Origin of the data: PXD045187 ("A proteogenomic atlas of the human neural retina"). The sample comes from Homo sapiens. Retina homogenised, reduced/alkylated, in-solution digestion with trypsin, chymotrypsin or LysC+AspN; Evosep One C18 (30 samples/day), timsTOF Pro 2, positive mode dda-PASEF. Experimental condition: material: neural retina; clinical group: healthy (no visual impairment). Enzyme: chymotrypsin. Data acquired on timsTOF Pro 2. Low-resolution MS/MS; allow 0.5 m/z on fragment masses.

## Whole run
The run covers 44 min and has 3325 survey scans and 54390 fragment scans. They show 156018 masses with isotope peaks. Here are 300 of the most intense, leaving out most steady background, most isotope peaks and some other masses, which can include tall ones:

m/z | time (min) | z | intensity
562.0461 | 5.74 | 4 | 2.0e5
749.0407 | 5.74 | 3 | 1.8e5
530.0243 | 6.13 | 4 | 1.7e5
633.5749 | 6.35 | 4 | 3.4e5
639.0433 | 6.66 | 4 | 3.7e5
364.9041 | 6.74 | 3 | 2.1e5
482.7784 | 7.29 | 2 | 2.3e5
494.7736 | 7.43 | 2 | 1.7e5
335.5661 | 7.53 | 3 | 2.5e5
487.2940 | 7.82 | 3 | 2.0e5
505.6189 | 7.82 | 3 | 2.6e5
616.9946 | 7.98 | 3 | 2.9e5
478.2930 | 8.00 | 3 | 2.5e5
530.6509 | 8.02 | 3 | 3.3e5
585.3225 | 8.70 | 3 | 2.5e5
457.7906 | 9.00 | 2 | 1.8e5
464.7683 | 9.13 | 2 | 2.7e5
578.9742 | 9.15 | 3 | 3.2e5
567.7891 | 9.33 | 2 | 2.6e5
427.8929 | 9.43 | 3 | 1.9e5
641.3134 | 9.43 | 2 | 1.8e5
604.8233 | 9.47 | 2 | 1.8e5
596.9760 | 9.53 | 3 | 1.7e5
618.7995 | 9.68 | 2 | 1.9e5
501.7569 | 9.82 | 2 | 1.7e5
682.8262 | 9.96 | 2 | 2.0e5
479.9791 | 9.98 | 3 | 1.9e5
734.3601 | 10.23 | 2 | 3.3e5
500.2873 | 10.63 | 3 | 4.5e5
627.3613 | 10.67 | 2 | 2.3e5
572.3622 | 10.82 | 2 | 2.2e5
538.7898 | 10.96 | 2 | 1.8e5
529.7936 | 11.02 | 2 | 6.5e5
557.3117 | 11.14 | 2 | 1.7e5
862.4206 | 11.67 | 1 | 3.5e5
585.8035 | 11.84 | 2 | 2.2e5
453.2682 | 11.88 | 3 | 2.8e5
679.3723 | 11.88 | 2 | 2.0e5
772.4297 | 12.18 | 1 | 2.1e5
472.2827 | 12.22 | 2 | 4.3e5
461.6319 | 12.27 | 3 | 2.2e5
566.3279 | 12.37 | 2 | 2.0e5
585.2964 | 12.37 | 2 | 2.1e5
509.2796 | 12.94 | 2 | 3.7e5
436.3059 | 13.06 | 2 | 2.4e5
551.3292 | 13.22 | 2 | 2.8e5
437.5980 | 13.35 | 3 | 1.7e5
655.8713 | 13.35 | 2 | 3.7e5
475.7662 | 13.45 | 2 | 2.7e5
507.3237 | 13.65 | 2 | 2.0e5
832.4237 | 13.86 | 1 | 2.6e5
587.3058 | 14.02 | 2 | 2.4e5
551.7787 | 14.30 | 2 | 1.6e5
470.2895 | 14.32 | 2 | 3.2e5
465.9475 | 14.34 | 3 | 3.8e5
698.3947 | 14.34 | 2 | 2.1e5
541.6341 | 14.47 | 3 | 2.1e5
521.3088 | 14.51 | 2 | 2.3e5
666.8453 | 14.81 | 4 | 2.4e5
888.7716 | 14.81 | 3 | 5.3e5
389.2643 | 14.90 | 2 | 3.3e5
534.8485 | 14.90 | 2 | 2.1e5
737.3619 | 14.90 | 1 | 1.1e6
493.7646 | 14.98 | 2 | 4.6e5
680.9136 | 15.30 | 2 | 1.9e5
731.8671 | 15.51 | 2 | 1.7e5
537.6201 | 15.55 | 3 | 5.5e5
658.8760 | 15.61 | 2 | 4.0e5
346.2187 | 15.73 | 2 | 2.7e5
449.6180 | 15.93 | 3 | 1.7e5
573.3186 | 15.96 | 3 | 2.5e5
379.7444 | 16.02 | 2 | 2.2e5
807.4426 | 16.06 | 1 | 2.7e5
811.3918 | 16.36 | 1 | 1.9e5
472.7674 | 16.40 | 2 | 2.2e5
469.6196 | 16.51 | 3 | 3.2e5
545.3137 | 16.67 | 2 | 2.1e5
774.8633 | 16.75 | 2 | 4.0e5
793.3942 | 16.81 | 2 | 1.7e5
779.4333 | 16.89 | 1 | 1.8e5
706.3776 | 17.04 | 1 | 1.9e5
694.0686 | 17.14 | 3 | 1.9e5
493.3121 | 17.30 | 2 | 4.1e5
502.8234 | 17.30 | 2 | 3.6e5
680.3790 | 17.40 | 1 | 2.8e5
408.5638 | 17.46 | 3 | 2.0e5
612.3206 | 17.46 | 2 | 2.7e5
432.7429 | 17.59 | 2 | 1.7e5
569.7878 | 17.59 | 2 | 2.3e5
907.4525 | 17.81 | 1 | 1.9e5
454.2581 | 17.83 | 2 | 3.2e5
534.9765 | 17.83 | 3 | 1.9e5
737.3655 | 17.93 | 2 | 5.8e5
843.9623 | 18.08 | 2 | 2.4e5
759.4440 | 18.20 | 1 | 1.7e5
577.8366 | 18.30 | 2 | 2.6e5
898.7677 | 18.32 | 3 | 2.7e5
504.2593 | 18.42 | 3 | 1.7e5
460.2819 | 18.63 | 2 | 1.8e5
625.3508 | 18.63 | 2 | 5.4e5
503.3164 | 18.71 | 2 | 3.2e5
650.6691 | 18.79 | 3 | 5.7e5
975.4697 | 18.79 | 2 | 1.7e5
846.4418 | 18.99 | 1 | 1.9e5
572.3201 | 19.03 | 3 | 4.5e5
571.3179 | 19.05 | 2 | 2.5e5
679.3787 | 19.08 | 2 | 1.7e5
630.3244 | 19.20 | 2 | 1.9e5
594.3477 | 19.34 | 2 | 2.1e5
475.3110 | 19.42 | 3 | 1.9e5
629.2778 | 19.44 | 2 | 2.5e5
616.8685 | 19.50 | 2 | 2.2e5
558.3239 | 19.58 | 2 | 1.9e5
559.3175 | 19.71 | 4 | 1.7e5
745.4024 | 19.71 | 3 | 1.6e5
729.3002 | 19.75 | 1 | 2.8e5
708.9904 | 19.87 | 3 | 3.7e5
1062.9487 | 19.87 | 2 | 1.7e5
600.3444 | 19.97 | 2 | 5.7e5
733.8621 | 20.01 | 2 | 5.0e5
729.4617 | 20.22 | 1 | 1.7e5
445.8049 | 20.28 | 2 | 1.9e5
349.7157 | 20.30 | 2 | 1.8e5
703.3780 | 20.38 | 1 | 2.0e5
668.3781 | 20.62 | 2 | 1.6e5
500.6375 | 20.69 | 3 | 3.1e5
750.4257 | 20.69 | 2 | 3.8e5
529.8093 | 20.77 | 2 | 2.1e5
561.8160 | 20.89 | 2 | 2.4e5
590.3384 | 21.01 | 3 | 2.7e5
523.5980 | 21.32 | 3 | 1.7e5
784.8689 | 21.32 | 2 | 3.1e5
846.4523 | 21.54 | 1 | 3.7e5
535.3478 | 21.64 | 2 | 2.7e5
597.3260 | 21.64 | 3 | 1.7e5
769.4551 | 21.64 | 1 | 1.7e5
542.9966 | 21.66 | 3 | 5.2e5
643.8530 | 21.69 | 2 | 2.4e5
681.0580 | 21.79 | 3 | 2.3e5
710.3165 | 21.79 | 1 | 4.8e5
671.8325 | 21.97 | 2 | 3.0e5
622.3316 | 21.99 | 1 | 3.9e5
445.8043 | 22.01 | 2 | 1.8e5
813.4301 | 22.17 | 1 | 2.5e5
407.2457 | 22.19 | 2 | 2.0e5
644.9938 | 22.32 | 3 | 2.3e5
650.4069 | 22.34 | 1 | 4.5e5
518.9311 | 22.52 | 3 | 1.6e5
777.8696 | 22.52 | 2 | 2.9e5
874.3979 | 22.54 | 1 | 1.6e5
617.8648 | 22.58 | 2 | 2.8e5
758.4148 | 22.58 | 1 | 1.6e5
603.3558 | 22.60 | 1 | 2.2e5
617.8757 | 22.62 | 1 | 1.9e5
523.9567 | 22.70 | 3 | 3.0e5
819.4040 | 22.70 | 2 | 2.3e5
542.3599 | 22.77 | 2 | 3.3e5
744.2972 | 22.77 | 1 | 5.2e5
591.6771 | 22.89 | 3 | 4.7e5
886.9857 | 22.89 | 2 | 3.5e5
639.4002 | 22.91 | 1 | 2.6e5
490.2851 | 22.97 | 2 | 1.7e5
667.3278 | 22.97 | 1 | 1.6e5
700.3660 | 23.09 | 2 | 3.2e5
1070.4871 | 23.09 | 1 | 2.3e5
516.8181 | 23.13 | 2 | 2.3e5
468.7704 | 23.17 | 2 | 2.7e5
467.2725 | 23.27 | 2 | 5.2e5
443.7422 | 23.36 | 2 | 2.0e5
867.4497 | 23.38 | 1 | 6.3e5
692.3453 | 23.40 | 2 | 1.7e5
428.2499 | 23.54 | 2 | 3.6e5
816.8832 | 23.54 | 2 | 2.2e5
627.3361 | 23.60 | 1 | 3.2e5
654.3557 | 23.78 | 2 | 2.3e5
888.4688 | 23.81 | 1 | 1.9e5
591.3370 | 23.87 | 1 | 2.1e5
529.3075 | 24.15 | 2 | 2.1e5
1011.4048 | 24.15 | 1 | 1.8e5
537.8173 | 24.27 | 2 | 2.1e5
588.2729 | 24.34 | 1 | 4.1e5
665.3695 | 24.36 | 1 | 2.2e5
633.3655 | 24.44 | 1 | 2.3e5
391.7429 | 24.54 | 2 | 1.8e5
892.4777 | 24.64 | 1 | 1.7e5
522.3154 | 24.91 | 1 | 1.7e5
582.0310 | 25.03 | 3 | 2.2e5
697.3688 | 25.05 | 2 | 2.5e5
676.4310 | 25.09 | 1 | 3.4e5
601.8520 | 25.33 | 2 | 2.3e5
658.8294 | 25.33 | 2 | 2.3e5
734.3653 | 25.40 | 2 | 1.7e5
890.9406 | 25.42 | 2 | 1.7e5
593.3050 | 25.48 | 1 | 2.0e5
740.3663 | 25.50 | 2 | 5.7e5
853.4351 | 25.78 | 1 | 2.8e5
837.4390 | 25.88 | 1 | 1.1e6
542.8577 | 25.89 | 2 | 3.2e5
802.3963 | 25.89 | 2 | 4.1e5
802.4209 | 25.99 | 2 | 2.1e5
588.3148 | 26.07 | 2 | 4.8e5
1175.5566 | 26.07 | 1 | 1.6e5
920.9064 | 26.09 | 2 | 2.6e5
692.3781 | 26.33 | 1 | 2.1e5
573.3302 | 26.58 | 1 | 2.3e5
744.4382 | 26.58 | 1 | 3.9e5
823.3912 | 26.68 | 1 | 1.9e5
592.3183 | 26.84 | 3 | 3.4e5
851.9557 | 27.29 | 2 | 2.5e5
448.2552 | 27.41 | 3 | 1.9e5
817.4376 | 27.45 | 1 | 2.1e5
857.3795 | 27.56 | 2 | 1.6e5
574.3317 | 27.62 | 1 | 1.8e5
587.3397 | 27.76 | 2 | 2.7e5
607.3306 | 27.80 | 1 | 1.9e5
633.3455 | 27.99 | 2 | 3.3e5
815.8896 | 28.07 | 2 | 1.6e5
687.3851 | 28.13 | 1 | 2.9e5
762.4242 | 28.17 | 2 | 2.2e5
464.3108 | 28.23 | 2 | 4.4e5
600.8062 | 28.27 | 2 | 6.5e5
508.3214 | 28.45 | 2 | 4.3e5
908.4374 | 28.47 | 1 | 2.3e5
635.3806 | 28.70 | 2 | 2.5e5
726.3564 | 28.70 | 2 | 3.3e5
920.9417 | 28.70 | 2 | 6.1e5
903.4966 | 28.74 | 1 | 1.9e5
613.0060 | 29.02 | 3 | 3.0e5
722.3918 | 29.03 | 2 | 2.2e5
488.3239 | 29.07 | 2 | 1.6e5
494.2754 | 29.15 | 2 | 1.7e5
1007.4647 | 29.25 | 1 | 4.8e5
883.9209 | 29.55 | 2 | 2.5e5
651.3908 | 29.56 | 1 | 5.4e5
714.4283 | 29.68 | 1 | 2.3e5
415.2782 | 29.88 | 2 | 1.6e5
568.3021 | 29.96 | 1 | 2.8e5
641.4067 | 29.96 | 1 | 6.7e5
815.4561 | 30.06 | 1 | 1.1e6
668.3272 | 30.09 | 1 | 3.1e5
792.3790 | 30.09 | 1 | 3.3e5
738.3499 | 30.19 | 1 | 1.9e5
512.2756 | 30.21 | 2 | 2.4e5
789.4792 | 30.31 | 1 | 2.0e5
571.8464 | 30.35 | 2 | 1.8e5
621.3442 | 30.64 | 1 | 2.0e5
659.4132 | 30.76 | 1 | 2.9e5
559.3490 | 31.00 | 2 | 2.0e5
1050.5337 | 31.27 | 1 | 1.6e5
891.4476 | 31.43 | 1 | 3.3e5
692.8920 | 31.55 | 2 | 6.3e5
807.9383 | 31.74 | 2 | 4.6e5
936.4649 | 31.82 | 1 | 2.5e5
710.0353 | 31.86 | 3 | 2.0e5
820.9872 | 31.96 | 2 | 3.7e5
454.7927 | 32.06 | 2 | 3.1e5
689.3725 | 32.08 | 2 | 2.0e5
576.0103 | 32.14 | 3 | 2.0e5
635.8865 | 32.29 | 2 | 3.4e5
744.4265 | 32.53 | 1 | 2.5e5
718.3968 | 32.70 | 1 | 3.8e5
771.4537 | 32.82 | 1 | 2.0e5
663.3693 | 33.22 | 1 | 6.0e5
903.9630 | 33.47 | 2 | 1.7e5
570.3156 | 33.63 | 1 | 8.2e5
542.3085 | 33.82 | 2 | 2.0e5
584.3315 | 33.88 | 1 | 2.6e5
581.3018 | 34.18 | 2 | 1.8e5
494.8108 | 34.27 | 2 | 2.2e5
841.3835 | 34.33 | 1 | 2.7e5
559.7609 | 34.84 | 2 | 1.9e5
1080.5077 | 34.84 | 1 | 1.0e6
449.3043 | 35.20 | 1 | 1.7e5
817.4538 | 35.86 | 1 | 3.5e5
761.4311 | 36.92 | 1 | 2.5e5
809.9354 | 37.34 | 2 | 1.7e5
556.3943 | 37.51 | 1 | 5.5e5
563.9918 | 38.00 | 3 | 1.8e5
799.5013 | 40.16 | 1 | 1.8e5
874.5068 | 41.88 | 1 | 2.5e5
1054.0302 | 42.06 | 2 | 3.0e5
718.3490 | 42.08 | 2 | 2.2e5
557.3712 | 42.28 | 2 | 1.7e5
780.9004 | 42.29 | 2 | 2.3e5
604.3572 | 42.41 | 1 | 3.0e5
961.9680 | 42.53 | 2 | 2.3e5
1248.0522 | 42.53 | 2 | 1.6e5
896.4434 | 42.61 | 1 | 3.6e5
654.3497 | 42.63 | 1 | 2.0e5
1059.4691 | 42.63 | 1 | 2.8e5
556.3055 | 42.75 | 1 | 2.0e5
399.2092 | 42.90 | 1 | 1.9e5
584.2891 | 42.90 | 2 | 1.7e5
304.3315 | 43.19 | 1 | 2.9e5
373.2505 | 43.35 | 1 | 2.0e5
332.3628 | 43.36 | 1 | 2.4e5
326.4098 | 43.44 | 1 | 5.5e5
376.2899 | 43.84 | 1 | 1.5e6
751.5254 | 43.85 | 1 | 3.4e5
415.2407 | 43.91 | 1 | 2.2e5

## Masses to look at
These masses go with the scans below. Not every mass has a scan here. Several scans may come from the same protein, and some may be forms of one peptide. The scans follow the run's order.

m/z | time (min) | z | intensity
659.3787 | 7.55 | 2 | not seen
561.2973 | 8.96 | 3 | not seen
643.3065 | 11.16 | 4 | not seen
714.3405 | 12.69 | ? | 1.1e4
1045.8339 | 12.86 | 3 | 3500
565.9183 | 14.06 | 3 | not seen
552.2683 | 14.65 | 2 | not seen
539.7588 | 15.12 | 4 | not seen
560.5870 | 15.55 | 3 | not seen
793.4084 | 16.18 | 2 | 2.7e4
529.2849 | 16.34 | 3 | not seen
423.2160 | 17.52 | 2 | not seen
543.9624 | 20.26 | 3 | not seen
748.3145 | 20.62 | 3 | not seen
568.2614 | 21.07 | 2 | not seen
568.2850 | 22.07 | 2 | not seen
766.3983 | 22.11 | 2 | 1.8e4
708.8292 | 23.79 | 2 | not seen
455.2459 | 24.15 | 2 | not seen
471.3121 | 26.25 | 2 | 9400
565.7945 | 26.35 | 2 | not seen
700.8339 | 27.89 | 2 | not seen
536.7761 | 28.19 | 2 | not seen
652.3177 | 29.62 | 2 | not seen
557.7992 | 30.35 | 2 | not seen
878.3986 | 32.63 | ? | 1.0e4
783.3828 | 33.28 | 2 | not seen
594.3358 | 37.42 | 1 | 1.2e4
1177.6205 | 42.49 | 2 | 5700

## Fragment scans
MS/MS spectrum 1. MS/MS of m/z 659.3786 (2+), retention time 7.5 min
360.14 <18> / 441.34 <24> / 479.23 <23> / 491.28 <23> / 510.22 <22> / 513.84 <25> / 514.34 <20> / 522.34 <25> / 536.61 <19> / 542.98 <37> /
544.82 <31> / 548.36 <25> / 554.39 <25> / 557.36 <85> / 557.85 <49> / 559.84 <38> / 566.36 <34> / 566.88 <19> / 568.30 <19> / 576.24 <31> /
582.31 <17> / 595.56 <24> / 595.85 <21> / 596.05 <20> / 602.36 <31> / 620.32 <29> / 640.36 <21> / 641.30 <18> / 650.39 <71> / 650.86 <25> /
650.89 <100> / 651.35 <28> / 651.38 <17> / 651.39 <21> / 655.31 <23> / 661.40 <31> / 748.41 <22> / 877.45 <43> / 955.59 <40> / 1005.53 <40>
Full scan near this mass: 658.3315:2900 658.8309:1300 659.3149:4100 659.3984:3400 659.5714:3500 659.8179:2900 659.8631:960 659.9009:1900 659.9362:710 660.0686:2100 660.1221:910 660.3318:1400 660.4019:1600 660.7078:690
Best hit: KALKEKEKASW
Confidence: 99%
Marked peaks:
557.36 b10^2+
650.39 p-H2O^2+
877.45 y7
955.59 b8
1005.53 y8
559.84 y9^2+
620.32 y5
513.84 b9^2+
441.34 b4
595.56 y10^2+
491.28 y4
748.41 y6

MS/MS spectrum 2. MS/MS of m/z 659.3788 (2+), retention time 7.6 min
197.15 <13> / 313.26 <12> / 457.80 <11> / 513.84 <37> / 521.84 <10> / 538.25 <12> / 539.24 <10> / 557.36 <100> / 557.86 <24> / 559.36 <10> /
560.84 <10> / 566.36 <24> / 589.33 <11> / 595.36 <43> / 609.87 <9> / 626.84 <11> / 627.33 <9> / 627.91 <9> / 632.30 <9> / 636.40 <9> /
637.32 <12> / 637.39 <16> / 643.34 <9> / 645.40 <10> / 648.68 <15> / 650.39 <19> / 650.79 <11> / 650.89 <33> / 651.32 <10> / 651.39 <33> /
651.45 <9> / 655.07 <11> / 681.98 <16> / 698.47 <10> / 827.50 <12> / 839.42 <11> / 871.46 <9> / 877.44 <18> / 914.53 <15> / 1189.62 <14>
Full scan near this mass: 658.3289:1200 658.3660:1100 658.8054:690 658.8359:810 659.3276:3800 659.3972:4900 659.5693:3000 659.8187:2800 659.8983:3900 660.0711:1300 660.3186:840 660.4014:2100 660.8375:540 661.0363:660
Same precursor as scan 1 and at about the same time. Shared peaks include scan 1's b9^2+, b10^2+, y7 and y10^2+.
Best hit: KALKEKEKASW
Confidence: 99%
Marked peaks:
557.36 b10^2+
595.36 y10^2+
513.84 b9^2+
650.39 p-H2O^2+
877.44 y7
1189.62 y10
313.26 b3
827.50 b7
698.47 b6

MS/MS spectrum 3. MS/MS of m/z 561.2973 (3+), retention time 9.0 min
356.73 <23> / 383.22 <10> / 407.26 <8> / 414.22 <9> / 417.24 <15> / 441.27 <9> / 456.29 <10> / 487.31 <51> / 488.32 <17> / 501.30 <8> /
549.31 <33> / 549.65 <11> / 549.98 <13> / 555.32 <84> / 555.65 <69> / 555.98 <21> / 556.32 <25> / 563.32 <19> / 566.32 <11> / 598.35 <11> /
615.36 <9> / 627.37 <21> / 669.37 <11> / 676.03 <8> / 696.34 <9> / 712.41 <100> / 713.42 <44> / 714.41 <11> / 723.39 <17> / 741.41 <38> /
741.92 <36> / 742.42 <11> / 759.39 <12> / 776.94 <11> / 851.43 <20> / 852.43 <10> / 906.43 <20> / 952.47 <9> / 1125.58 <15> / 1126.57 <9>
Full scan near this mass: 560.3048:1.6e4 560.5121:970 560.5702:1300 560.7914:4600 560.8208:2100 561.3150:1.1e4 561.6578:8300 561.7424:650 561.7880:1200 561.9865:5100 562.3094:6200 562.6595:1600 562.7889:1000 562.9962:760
Best hit: EADLKPSQTPQPKDK
Confidence: 99%
Marked peaks:
712.41 y6
555.32 p-H2O^3+
487.31 y4
713.42 y6 13C
741.41 b7 or y13^2+
356.73 y6^2+
627.37 y11^2+
851.43 b8-H2O
563.32 y10^2+
723.39 b7-H2O
488.32 y4 13C
1125.58 y10
759.39 b14-H2O^2+
598.35 b11^2+ or y5-NH3
776.94 y14^2+
852.43 b8-H2O 13C
615.36 y5
952.47 b9-H2O
1126.57 y10 13C
407.26 y7^2+

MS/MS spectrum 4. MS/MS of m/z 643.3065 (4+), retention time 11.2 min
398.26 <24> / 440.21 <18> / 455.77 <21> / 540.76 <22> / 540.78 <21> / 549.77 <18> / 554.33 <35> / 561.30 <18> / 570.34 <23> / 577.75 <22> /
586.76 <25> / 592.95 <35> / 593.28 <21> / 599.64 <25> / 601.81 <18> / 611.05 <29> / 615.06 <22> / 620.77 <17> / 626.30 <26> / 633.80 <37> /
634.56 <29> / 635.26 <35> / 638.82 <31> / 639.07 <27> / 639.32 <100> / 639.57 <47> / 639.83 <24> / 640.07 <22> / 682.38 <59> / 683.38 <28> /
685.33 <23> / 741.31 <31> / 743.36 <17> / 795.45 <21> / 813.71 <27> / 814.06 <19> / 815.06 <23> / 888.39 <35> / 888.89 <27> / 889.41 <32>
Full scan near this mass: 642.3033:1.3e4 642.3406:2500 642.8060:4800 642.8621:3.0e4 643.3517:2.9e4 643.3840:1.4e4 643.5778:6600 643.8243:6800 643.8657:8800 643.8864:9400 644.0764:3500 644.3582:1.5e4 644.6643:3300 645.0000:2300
Best hit: KTDRGTDDSPKDSQEDLQERHL
Confidence: 90%
Marked peaks:
682.38 y5
554.33 y4
888.39 b16^2+
638.82 p-H2O^4+
683.38 y5 13C
398.26 y6^2+
685.33 y11^2+
455.77 y7^2+
795.45 y6

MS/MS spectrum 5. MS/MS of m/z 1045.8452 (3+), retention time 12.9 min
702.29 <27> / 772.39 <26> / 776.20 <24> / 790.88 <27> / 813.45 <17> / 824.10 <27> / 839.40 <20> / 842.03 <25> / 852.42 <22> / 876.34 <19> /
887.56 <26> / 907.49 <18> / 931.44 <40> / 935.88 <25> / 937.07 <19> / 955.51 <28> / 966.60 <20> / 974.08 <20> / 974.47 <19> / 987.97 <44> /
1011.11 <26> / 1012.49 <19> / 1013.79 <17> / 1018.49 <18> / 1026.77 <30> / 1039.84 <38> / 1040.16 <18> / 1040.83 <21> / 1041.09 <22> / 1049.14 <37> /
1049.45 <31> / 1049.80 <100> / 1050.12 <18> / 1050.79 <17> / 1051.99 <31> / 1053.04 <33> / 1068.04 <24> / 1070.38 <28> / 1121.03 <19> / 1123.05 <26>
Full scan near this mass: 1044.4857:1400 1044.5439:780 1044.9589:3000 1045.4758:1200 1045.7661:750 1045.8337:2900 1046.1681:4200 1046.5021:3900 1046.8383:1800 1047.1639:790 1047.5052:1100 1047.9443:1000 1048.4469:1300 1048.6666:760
Best hit: unassigned

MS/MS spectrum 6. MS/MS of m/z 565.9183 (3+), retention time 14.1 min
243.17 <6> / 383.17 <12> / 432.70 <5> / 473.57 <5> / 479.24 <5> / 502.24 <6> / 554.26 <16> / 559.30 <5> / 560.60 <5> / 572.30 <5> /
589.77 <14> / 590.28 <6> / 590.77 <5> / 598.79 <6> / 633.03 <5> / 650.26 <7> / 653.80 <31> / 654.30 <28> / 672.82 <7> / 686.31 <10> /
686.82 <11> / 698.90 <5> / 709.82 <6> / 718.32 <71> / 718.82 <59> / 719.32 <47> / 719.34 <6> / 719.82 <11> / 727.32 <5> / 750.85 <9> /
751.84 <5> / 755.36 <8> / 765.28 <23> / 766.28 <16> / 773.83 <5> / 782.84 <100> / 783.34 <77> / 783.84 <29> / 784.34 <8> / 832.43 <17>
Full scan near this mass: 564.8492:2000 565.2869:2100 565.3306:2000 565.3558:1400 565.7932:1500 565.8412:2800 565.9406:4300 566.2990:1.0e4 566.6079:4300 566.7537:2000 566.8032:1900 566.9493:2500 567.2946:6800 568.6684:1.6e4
Best hit: M(+15.99)REC(+57.02)GDVSRAQEEL
Confidence: 99%
Marked peaks:
782.84 b13^2+
718.32 b12^2+
653.80 b11^2+
765.28 b6
832.43 y7
554.26 b9^2+
589.77 b10^2+
383.17 b6^2+
650.26 b5
243.17 y2-H2O
432.70 b7^2+
727.32 y6-H2O
572.30 y5-NH3

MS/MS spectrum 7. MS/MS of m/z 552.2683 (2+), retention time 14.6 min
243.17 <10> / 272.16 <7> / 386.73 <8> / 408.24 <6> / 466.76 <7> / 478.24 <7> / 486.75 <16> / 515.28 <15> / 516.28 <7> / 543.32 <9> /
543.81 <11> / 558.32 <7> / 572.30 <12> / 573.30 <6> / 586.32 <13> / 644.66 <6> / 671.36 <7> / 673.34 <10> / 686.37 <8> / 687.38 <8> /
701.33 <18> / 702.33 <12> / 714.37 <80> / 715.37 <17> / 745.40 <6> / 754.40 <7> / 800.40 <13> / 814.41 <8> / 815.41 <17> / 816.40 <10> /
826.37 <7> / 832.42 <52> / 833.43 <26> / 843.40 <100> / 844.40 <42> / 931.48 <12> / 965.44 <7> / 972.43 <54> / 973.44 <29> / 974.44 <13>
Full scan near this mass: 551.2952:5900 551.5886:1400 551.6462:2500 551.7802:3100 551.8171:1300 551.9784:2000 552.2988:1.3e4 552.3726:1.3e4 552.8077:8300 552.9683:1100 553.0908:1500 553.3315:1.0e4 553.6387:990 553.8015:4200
Best hit: GDVSRAQEEL
Confidence: 99%
Marked peaks:
843.40 b8
714.37 b7
972.43 b9
832.42 y7
844.40 b8 13C
973.44 b9 13C
833.43 y7 13C
715.37 b7 13C
815.41 y7-NH3 or a8
486.75 b9^2+
515.28 b5
586.32 b6
572.30 y5-NH3
931.48 y8
243.17 y2-H2O
543.32 p-H2O^2+
814.41 y7-H2O
686.37 a7
826.37 b8-NH3
272.16 b3
516.28 b5 13C
558.32 a6
745.40 y6
573.30 y5-NH3 13C

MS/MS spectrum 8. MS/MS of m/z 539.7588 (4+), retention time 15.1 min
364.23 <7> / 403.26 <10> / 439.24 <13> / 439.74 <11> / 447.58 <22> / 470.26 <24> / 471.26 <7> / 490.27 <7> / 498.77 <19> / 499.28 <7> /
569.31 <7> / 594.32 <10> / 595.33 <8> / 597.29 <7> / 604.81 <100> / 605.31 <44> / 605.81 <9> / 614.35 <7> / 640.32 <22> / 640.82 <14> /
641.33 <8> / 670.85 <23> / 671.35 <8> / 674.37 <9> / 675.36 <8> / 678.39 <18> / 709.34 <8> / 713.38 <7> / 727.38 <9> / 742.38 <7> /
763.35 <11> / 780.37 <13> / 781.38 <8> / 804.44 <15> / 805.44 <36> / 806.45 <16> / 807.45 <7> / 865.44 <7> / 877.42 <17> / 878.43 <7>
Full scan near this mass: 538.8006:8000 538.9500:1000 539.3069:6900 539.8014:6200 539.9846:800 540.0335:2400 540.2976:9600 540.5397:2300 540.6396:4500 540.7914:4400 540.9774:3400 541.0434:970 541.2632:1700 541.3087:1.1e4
Best hit: RDARDLPDGPDAPADRQQY
Confidence: 99%
Marked peaks:
604.81 b11^2+
470.26 b8^2+
640.32 b12^2+
498.77 b9^2+
877.42 y7
780.37 y6
439.24 y7^2+
594.32 y4
727.38 b6
781.38 y6 13C
614.35 b5
878.43 y7 13C
364.23 b6^2+
499.28 b4
597.29 b5-NH3

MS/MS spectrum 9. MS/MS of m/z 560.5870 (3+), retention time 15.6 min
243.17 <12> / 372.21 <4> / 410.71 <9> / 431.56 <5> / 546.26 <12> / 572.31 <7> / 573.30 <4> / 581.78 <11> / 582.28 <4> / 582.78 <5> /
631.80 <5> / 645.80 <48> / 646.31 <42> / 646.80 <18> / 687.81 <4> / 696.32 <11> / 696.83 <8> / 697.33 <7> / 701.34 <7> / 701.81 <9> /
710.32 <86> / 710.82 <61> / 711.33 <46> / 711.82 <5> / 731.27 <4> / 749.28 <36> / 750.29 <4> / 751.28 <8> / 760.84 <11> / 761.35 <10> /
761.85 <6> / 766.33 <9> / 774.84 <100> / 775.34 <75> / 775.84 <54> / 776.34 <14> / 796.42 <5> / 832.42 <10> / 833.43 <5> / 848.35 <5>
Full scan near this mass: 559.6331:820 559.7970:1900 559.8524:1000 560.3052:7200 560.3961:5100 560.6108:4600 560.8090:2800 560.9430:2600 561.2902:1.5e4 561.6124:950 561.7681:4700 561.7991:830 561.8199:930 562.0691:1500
Against scan 6, the neutral mass is about 15.99 Da lighter. The peaks in common include that scan's y7. Shifted by that mass, divided by the ion's charge: scan 6's b6 to 749.28, b9^2+ to 546.26, b10^2+ to 581.78, b11^2+ to 645.80, b12^2+ to 710.32.
Best hit: MREC(+57.02)GDVSRAQEEL
Confidence: 99%
Marked peaks:
774.84 y13^2+ or b13^2+
710.32 b12^2+
645.80 b11^2+
749.28 b6
546.26 b9^2+
243.17 y2-H2O
581.78 b10^2+
832.42 y7
696.83 y12^2+
572.31 y5-NH3
701.34 b12-H2O^2+
833.43 y7 13C
848.35 b7
372.21 y3-H2O
687.81 y12-H2O^2+
750.29 b6 13C
731.27 b6-H2O
573.30 y5-NH3 13C

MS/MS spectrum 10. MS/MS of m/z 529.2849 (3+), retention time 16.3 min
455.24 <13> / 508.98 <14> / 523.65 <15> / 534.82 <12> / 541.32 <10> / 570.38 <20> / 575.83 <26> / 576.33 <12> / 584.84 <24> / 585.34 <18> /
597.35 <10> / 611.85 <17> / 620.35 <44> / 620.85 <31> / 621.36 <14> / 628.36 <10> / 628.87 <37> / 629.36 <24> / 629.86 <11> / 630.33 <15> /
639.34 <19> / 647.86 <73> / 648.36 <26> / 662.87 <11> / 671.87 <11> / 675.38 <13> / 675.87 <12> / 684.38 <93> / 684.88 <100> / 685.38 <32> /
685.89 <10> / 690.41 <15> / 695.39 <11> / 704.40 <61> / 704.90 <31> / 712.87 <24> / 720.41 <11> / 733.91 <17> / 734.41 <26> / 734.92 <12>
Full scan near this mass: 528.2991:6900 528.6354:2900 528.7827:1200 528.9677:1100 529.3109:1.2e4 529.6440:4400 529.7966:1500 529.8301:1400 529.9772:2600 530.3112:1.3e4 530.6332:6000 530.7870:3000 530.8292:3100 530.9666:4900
Best hit: AKKIEPELDGSAQVT
Confidence: 99%
Marked peaks:
684.38 b13^2+
620.35 b12^2+
584.84 b11^2+
570.38 b5
733.91 b14^2+
455.24 b8^2+
541.32 b10^2+

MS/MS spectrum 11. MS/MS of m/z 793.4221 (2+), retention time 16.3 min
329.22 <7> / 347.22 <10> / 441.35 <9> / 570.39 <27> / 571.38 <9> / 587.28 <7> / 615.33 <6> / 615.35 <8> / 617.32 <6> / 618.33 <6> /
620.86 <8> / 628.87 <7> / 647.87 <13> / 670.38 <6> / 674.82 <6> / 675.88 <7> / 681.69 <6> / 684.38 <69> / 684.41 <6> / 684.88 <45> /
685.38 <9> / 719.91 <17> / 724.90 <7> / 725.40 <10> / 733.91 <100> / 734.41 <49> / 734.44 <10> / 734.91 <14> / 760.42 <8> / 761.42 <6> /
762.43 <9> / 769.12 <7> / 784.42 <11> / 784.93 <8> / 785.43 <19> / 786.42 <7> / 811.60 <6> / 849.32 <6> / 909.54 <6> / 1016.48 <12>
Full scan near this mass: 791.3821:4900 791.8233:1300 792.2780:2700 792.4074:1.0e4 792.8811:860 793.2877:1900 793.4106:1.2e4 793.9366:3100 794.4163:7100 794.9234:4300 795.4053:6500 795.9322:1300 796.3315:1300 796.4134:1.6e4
The same neutral mass as scan 10, at another charge and at about the same time. Shared peaks include that scan's b5, b13^2+ and b14^2+.
Best hit: AKKIEPELDGSAQVT
Confidence: 90%
Marked peaks:
733.91 b14^2+
684.38 b13^2+
570.39 b5
1016.48 y10
784.42 p-H2O^2+
347.22 y3
571.38 b5 13C
441.35 b4
329.22 y3-H2O
909.54 b8

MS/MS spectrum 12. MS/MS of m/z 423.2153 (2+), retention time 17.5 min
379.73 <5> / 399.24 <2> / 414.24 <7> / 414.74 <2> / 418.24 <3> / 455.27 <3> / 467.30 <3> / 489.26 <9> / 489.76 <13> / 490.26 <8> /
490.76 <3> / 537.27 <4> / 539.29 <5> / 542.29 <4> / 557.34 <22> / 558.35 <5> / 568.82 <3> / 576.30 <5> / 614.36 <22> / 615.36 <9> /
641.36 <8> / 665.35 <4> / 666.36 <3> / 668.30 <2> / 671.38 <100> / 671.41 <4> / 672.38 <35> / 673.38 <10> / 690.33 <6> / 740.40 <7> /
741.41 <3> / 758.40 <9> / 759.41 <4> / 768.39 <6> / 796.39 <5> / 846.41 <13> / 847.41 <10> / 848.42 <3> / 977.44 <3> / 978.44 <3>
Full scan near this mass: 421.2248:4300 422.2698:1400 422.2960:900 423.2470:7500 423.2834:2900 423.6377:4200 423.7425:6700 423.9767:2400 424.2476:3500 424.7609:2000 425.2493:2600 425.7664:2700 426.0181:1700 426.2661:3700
Best hit: SSGGPRVW
Confidence: 99%
Marked peaks:
671.38 y6
614.36 y5
557.34 y4
758.40 y7
615.36 y5 13C
641.36 b7
740.40 y7-H2O
414.24 p-H2O^2+
558.35 y4 13C
379.73 y7^2+
539.29 y4-H2O
759.41 y7 13C
542.29 b6

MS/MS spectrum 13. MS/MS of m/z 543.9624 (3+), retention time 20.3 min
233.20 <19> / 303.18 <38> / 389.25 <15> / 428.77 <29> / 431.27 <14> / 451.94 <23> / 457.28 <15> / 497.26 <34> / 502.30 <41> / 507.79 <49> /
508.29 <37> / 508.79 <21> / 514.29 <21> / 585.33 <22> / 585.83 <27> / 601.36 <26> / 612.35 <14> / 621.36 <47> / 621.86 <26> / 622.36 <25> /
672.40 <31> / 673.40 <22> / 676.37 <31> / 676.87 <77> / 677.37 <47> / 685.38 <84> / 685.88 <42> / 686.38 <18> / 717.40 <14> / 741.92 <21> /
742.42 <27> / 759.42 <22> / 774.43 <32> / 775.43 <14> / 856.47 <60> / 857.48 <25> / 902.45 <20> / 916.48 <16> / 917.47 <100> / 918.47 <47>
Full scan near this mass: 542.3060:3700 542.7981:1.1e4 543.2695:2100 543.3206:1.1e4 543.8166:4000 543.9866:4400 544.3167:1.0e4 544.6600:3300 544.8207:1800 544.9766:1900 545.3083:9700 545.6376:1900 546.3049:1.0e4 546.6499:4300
Best hit: FLQAAKDPSAVAKHF
Confidence: 99%
Marked peaks:
685.38 y13^2+
856.47 y8
621.36 y12^2+
502.30 y4
303.18 y2
774.43 b7
672.40 y6
428.77 y8^2+
585.83 y11^2+
601.36 y5
857.48 y8 13C
759.42 y7
514.29 b5-NH3
741.92 y14^2+
233.20 a2
389.25 b3
457.28 y13^3+
431.27 y3
775.43 b7 13C
612.35 y12-H2O^2+

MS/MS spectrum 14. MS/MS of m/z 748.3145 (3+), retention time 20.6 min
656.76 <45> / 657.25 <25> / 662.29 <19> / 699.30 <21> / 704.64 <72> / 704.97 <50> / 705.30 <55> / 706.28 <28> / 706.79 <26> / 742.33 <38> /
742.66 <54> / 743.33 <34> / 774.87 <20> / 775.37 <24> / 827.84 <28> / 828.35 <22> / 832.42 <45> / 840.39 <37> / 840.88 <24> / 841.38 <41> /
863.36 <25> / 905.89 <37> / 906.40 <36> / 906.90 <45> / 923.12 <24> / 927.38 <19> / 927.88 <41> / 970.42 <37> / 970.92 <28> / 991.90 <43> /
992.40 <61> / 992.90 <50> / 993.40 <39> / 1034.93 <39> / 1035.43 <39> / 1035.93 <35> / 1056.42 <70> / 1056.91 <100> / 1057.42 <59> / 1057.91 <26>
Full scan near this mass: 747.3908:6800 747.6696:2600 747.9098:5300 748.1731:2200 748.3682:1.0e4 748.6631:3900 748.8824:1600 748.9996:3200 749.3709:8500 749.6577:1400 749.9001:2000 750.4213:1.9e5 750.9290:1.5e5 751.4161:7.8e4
Compared with scan 9, this peptide measures about 563.18 Da heavier. Shared peaks include that scan's y7. Moved by the same mass, divided by the ion's charge: that scan's b9^2+ to 827.84 (b14^2+ here), b10^2+ to 863.36 (b15^2+ here), b11^2+ to 927.88 (b16^2+ here), b12^2+ to 992.40 (b17^2+ here).
Best hit: SSEEMMREC(+57.02)GDVSRAQEEL
Confidence: 99%
Marked peaks:
1056.91 b18^2+
992.40 b17^2+
742.66 p-H2O^3+
832.42 y7
656.76 b11^2+
927.88 b16^2+
1034.93 y17^2+
970.42 y16^2+
905.89 y15^2+
840.39 y14^2+
827.84 b14^2+
863.36 b15^2+
774.87 y13^2+

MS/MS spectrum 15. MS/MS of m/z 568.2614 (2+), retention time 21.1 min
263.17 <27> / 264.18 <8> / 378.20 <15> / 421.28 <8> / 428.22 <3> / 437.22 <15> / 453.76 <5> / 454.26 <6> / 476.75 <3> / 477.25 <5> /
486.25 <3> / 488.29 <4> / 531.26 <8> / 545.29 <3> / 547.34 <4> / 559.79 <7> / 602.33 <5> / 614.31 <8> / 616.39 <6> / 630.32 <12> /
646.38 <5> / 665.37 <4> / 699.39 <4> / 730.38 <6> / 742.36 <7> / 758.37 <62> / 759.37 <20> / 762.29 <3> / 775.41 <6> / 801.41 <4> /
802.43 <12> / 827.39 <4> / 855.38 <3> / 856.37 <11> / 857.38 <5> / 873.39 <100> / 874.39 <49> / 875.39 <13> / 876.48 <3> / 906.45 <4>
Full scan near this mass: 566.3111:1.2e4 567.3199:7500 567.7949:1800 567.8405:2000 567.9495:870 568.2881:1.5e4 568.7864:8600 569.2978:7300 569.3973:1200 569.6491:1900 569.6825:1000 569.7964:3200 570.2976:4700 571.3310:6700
Best hit: MQRDVQDPF
Confidence: 99%
Marked peaks:
873.39 b7
758.37 b6
874.39 b7 13C
263.17 y2
759.37 b6 13C
378.20 y3
437.22 b7^2+
630.32 b5
856.37 b7-NH3
531.26 b4
730.38 a6
602.33 a5
857.38 b7-NH3 13C
488.29 y4-H2O
855.38 b7-H2O

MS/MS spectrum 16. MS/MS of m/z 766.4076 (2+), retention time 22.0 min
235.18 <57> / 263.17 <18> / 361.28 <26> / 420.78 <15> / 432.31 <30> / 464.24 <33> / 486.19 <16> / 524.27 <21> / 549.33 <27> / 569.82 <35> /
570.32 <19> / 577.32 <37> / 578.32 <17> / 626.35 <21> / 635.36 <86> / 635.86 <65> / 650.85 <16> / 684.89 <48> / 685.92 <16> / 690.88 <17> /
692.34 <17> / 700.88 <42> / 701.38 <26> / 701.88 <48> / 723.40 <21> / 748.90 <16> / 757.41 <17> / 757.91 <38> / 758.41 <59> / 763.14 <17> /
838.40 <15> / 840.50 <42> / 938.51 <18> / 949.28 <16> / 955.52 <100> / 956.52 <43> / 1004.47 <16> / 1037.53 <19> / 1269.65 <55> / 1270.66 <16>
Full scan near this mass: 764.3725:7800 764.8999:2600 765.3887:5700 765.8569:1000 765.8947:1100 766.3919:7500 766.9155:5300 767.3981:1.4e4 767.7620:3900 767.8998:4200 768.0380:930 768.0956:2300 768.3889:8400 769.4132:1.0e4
Best hit: YVSNIDGTHIAKTL
Confidence: 99%
Marked peaks:
955.52 y9
635.36 y12^2+
235.18 a2
1269.65 y12
684.89 y13^2+
956.52 y9 13C
840.50 y8
700.88 b13^2+
577.32 b5
464.24 b4
432.31 y4
549.33 a5
361.28 y3
626.35 y12-H2O^2+
263.17 b2
938.51 y9-NH3
692.34 b6
757.41 p-H2O^2+
578.32 b5 13C
1270.66 y12 13C
420.78 y8^2+

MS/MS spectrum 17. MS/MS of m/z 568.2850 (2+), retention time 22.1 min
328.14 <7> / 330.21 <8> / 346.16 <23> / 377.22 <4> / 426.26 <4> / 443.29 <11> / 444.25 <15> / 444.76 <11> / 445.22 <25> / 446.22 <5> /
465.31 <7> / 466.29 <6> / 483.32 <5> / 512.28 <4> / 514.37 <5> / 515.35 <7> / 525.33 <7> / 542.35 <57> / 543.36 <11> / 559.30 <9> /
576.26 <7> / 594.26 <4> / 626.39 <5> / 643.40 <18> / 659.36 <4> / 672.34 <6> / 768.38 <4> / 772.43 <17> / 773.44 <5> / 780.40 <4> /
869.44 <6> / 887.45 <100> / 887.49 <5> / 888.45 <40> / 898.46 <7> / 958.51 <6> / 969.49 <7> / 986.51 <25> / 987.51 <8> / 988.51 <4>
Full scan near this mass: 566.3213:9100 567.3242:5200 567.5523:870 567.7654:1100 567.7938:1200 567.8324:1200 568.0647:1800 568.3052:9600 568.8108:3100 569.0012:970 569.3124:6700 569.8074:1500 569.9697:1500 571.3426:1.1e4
Best hit: SKNLVTEDVM
Confidence: 99%
Marked peaks:
887.45 b8
542.35 b5
986.51 b9
346.16 y3-H2O
643.40 b6
772.43 b7
444.25 b8^2+
443.29 b4
543.36 b5 13C
559.30 p-H2O^2+
330.21 b3
987.51 b9 13C
525.33 b5-NH3
969.49 b9-NH3
576.26 y5-H2O
869.44 b8-H2O
958.51 a9
626.39 b6-NH3
514.37 a5
773.44 b7 13C
426.26 b4-NH3
594.26 y5

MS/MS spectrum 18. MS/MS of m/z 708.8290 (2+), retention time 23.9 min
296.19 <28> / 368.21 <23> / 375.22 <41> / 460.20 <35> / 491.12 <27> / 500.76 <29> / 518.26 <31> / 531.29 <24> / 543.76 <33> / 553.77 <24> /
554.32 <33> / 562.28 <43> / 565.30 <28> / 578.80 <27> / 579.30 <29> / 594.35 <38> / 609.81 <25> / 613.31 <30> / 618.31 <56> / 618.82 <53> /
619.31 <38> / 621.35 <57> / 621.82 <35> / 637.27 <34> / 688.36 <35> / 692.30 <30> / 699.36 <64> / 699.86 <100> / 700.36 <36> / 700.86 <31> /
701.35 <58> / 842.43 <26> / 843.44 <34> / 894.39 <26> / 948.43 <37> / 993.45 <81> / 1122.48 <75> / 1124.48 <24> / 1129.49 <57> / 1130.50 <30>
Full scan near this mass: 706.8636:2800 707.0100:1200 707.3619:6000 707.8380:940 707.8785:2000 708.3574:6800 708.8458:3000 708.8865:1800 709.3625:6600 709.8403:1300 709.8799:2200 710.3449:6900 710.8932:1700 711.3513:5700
Best hit: SSLSM(+15.99)DEKVELY
Confidence: 99%
Marked peaks:
699.86 p-H2O^2+
993.45 b9
1122.48 b10
1129.49 y9
618.31 b11^2+
375.22 b4
621.82 y10^2+
637.27 b6
1130.50 y9 13C
565.30 y9^2+
894.39 b8

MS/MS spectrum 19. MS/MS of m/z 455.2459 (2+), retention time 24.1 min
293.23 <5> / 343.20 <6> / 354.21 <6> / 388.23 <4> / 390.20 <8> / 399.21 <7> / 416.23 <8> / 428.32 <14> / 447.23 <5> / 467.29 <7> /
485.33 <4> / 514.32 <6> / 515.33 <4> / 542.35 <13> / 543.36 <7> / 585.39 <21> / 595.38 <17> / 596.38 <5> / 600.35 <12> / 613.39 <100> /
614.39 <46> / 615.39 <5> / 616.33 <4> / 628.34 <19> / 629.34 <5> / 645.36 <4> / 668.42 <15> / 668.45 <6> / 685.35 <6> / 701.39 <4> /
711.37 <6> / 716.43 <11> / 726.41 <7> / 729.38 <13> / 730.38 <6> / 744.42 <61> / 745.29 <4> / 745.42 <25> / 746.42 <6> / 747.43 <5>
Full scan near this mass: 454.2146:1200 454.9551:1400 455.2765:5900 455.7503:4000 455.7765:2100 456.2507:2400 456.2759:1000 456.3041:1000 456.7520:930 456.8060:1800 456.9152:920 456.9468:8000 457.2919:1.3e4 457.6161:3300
Best hit: KTVVGGAMF
Confidence: 99%
Marked peaks:
613.39 b7
744.42 b8
614.39 b7 13C
585.39 a7
595.38 b7-H2O
428.32 b4
542.35 b6
716.43 a8
726.41 b8-H2O
467.29 b5-H2O
485.33 b5
745.29 b8 13C

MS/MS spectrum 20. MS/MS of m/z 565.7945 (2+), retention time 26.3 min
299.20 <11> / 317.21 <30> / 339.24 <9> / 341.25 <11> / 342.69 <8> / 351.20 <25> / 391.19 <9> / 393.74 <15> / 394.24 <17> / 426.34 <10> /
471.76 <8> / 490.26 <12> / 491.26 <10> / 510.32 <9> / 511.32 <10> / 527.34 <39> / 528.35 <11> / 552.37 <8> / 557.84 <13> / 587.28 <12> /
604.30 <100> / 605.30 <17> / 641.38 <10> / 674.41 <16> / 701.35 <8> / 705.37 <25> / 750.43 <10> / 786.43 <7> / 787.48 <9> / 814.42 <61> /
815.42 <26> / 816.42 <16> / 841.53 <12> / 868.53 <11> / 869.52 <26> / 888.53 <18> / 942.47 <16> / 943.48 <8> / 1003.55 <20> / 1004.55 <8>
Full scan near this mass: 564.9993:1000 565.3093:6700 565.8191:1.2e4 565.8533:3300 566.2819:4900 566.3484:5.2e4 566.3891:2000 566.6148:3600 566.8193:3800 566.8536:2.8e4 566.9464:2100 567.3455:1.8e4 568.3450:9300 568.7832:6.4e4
Best hit: DM(+15.99)KVNPIQGL
Confidence: 99%
Marked peaks:
604.30 b5
814.42 b7
527.34 y5
317.21 y3
815.42 b7 13C
351.20 b6^2+
605.30 b5 13C
942.47 b8
587.28 b5-NH3
490.26 b4
868.53 y8
528.35 y5 13C
299.20 y3-H2O
641.38 y6
510.32 y5-NH3
391.19 b3
471.76 b8^2+
701.35 b6
943.48 b8 13C
786.43 a7

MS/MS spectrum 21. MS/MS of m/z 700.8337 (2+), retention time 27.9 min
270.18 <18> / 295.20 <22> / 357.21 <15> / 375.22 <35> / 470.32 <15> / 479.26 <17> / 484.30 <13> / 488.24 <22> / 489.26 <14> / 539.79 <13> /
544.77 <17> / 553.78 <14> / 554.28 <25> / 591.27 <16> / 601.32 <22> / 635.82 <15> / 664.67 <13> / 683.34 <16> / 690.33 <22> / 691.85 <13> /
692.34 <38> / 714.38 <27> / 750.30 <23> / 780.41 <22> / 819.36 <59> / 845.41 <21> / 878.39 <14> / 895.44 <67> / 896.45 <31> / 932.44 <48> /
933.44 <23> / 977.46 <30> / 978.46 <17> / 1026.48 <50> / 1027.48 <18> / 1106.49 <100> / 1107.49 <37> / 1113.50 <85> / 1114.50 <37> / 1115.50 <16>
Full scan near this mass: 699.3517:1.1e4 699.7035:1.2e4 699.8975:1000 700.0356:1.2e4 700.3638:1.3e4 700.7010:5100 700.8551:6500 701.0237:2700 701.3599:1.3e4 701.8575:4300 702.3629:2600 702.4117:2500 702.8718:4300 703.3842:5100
Relative to scan 18, the neutral mass is about 15.99 Da lighter. Shared peaks include scan 18's b4. Shifted by that mass: scan 18's b8 to 878.39, b9 to 977.46, b10 to 1106.49, y9 to 1113.50.
Best hit: SSLSMDEKVELY
Confidence: 99%
Marked peaks:
1106.49 b10
1113.50 y9
895.44 y7
1026.48 y8
1114.50 y9 13C
1107.49 b10 13C
375.22 b4
896.45 y7 13C
977.46 b9
750.30 b7
488.24 b5-H2O
295.20 y2
780.41 y6
1027.48 y8 13C
270.18 b3-H2O
978.46 b9 13C
357.21 b4-H2O
553.78 b10^2+
878.39 b8
691.85 p-H2O^2+

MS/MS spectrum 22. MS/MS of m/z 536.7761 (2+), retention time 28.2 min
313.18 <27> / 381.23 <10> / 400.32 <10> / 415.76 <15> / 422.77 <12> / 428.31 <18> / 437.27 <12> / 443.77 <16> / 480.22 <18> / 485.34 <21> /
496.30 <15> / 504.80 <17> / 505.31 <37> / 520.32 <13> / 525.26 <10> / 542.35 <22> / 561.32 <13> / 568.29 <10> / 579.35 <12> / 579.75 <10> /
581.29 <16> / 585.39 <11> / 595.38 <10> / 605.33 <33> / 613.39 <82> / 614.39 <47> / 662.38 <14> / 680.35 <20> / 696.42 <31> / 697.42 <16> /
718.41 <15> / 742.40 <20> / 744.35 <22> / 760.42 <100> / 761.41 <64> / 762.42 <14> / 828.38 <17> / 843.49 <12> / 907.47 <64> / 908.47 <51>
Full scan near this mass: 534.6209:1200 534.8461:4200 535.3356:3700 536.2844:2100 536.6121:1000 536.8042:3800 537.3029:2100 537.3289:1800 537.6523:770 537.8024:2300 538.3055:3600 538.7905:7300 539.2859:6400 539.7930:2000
Relative to scan 19, the neutral mass is about 163.06 Da heavier. The peaks in common include scan 19's b4, b5, b6 and b7. Shifted by that mass: that scan's b8 to 907.47 (b9 here).
Best hit: KTVVGGAM(+15.99)FF
Confidence: 99%
Marked peaks:
760.42 b8
613.39 b7
761.41 b8 13C
907.47 b9
313.18 y2
744.35 y7
542.35 b6
485.34 b5
742.40 b8-H2O
428.31 b4
843.49 y8
585.39 a7
595.38 b7-H2O
525.26 b6-NH3
400.32 a4

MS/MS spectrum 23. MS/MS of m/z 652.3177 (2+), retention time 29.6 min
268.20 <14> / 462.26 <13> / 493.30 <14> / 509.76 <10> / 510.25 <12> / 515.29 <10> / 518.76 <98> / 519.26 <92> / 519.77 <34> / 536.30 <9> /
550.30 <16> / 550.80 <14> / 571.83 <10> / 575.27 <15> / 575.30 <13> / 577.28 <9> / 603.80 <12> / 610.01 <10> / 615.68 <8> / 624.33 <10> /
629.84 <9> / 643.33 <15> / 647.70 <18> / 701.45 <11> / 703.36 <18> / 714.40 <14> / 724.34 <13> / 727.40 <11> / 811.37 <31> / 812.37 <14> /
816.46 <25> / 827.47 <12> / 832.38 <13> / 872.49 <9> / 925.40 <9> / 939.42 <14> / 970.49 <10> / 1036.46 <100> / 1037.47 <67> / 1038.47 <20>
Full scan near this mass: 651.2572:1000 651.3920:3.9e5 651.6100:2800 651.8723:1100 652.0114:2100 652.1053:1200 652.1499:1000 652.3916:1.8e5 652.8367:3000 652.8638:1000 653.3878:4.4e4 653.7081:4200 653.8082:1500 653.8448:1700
Best hit: GPLPQSFDKEW
Confidence: 99%
Marked peaks:
1036.46 y8
518.76 y8^2+
1037.47 y8 13C
811.37 y6
550.30 b10^2+
575.27 y9^2+
643.33 p-H2O^2+
268.20 b3
939.42 y7
493.30 b5
812.37 y6 13C
724.34 y5
462.26 y3
727.40 b7
970.49 b9
577.28 y4

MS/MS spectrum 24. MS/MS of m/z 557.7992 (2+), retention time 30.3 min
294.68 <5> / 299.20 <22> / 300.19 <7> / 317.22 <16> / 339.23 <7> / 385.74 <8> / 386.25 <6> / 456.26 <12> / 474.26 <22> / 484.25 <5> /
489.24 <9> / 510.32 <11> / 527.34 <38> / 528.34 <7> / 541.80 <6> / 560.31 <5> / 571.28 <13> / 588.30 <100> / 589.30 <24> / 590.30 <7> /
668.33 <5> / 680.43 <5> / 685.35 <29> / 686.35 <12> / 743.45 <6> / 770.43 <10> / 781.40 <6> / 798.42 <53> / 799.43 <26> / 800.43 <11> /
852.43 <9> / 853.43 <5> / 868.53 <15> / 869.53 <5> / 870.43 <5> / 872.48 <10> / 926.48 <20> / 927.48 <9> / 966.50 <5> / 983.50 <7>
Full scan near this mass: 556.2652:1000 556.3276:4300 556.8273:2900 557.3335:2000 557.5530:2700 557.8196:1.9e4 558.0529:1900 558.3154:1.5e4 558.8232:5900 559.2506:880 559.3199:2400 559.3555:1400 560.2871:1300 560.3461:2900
Against scan 20, this peptide measures about 15.99 Da lighter. Recurring here: that scan's y3, y5 and y8. Moved by the same mass: that scan's b4 to 474.26, b5 to 588.30, b6 to 685.35, b7 to 798.42, b8 to 926.48.
Best hit: DMKVNPIQGL
Confidence: 99%
Marked peaks:
588.30 b5
798.42 b7
527.34 y5
685.35 b6
799.43 b7 13C
589.30 b5 13C
299.20 y3-H2O
474.26 b4
926.48 b8
317.22 y3
868.53 y8
571.28 b5-NH3
686.35 b6 13C
456.26 b4-H2O
510.32 y5-NH3
770.43 a7
927.48 b8 13C
528.34 y5 13C
983.50 b9
781.40 b7-NH3
560.31 a5
668.33 b6-NH3
869.53 y8 13C
966.50 b9-NH3
294.68 b5^2+

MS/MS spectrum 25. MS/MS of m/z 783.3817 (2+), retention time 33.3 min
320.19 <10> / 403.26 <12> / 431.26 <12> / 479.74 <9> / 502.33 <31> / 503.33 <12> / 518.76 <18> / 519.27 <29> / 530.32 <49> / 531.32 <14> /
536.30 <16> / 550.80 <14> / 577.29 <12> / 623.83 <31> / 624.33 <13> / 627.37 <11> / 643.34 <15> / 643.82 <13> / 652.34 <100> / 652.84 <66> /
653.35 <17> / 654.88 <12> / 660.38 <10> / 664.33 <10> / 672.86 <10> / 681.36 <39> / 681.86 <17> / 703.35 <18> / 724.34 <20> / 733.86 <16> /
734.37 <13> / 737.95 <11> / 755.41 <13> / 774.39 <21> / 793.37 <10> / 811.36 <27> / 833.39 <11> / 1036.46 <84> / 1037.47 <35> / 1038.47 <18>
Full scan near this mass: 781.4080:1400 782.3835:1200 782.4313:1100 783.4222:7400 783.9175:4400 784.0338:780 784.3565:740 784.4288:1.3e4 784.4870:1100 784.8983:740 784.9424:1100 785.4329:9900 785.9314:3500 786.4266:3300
Against scan 23, the neutral mass is about 262.13 Da heavier. Shared peaks include that scan's y4, y5, y6, y8 and y8^2+. Moved by the same mass, divided by the ion's charge: scan 23's b3 to 530.32 (b5 here), b5 to 755.41 (b7 here), b10^2+ to 681.36 (b12^2+ here).
Best hit: VYGPLPQSFDKEW
Confidence: 99%
Marked peaks:
652.34 y11^2+
1036.46 y8
530.32 b5
681.36 b12^2+
1037.47 y8 13C
623.83 y10^2+
502.33 a5
811.36 y6
774.39 p-H2O^2+
724.34 y5
518.76 y8^2+
733.86 y12^2+
531.32 b5 13C
755.41 b7
577.29 y4
627.37 b6
320.19 b3
793.37 y6-H2O

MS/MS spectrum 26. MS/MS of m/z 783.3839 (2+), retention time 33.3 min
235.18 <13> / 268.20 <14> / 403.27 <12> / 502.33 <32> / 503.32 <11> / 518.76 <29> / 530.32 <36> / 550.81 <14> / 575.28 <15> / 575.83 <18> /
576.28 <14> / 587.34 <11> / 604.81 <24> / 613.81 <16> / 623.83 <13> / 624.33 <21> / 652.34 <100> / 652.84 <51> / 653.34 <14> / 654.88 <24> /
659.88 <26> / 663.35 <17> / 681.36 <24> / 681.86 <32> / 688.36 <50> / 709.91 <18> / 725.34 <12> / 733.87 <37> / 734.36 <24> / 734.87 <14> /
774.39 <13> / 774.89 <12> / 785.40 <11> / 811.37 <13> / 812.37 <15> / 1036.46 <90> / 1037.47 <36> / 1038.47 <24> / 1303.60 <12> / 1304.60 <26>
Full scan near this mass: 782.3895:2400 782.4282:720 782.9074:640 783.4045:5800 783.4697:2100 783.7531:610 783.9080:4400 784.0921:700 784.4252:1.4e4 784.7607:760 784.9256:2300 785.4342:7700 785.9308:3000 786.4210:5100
The same precursor as scan 25 and at about the same time. Recurring here: that scan's b5, b12^2+, y6, y8, y8^2+, y10^2+, y11^2+ and y12^2+.
Best hit: VYGPLPQSFDKEW
Confidence: 99%
Marked peaks:
652.34 y11^2+
1036.46 y8
733.87 y12^2+
1037.47 y8 13C
530.32 b5
502.33 a5
518.76 y8^2+
681.36 b12^2+
575.28 y9^2+
235.18 a2
774.39 p-H2O^2+
811.37 y6
623.83 y10^2+
1303.60 y11

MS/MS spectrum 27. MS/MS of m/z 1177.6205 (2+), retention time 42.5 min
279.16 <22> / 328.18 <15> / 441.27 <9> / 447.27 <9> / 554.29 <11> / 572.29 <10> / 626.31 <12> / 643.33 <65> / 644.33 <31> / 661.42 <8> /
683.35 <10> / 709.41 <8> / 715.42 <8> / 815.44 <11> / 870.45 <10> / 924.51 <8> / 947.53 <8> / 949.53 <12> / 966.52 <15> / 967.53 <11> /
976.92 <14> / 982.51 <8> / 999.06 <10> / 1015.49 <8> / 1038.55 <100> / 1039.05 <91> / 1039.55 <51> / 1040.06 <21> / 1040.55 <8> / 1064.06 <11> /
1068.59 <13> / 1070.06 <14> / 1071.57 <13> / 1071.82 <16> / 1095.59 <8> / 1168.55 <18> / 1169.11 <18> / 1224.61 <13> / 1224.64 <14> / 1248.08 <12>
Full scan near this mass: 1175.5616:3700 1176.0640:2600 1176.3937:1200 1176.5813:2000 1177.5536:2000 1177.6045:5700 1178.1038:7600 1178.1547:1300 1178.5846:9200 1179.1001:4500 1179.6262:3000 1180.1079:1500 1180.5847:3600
Best hit: TPEIMAPILANADVQERLLPY
Confidence: 90%
Marked peaks:
1038.55 b19^2+
643.33 b6
644.33 b6 13C
279.16 y2
1168.55 p-H2O^2+
328.18 b3
966.52 b9
967.53 b9 13C
554.29 b5-H2O
572.29 b5
441.27 b4
661.42 y5

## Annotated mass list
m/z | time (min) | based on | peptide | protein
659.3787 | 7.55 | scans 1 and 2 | KALKEKEKASW | COX4I1
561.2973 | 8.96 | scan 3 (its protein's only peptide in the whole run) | EADLKPSQTPQPKDK | REEP6 (rests on one peptide)
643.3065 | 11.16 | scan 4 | KTDRGTDDSPKDSQEDLQERHL | TCEAL3 (or a close relative)
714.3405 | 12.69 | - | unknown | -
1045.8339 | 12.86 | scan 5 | unknown | -
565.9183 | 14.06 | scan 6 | M(+15.99)REC(+57.02)GDVSRAQEEL | TCEAL3 (or a close relative)
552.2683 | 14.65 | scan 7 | GDVSRAQEEL | TCEAL3 (or a close relative)
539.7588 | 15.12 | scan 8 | RDARDLPDGPDAPADRQQY | SNAP29
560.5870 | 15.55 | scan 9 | MREC(+57.02)GDVSRAQEEL | TCEAL3 (or a close relative)
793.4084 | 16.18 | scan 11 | AKKIEPELDGSAQVT | GPI
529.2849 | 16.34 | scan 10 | AKKIEPELDGSAQVT | GPI
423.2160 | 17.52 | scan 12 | SSGGPRVW | GPI
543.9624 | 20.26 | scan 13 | FLQAAKDPSAVAKHF | GPI
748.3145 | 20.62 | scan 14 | SSEEMMREC(+57.02)GDVSRAQEEL | TCEAL3 (or a close relative)
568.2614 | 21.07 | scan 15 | MQRDVQDPF | TCEAL3 (or a close relative)
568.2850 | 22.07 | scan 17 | SKNLVTEDVM | GPI
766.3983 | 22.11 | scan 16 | YVSNIDGTHIAKTL | GPI
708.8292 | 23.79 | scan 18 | SSLSM(+15.99)DEKVELY | COX4I1
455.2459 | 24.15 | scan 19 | KTVVGGAMF | COX4I1
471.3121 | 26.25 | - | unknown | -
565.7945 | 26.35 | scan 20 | DM(+15.99)KVNPIQGL | COX4I1
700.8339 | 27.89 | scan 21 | SSLSMDEKVELY | COX4I1
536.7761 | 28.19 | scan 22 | KTVVGGAM(+15.99)FF | COX4I1
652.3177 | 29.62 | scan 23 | GPLPQSFDKEW | COX4I1
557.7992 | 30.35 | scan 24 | DMKVNPIQGL | COX4I1
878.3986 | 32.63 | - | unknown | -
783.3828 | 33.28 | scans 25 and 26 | VYGPLPQSFDKEW | COX4I1
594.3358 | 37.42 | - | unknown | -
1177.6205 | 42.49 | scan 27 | TPEIMAPILANADVQERLLPY | ADRM1

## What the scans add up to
- Scans 1, 2, 18, 19, 20, 21, 22, 23, 24, 25 and 26: 7 peptides of Cytochrome c oxidase subunit 4 isoform 1, mitochondrial (COX4I1, P13073). These scans cover residues 60-82, 101-110, 125-137 and 147-156 of its 169 residues.
- Scans 4, 6, 7, 9, 14 and 15: 5 peptides of Transcription elongation factor A protein-like 3 (TCEAL3, Q969E4). These scans cover residues 113-153 and 165-173 of its 200 residues. Each could also come from a close relative.
- Scans 10, 11, 12, 13, 16 and 17: 5 peptides of Glucose-6-phosphate isomerase (GPI, P06744). These scans cover residues 56-65, 175-196, 229-243 and 522-536 of its 558 residues.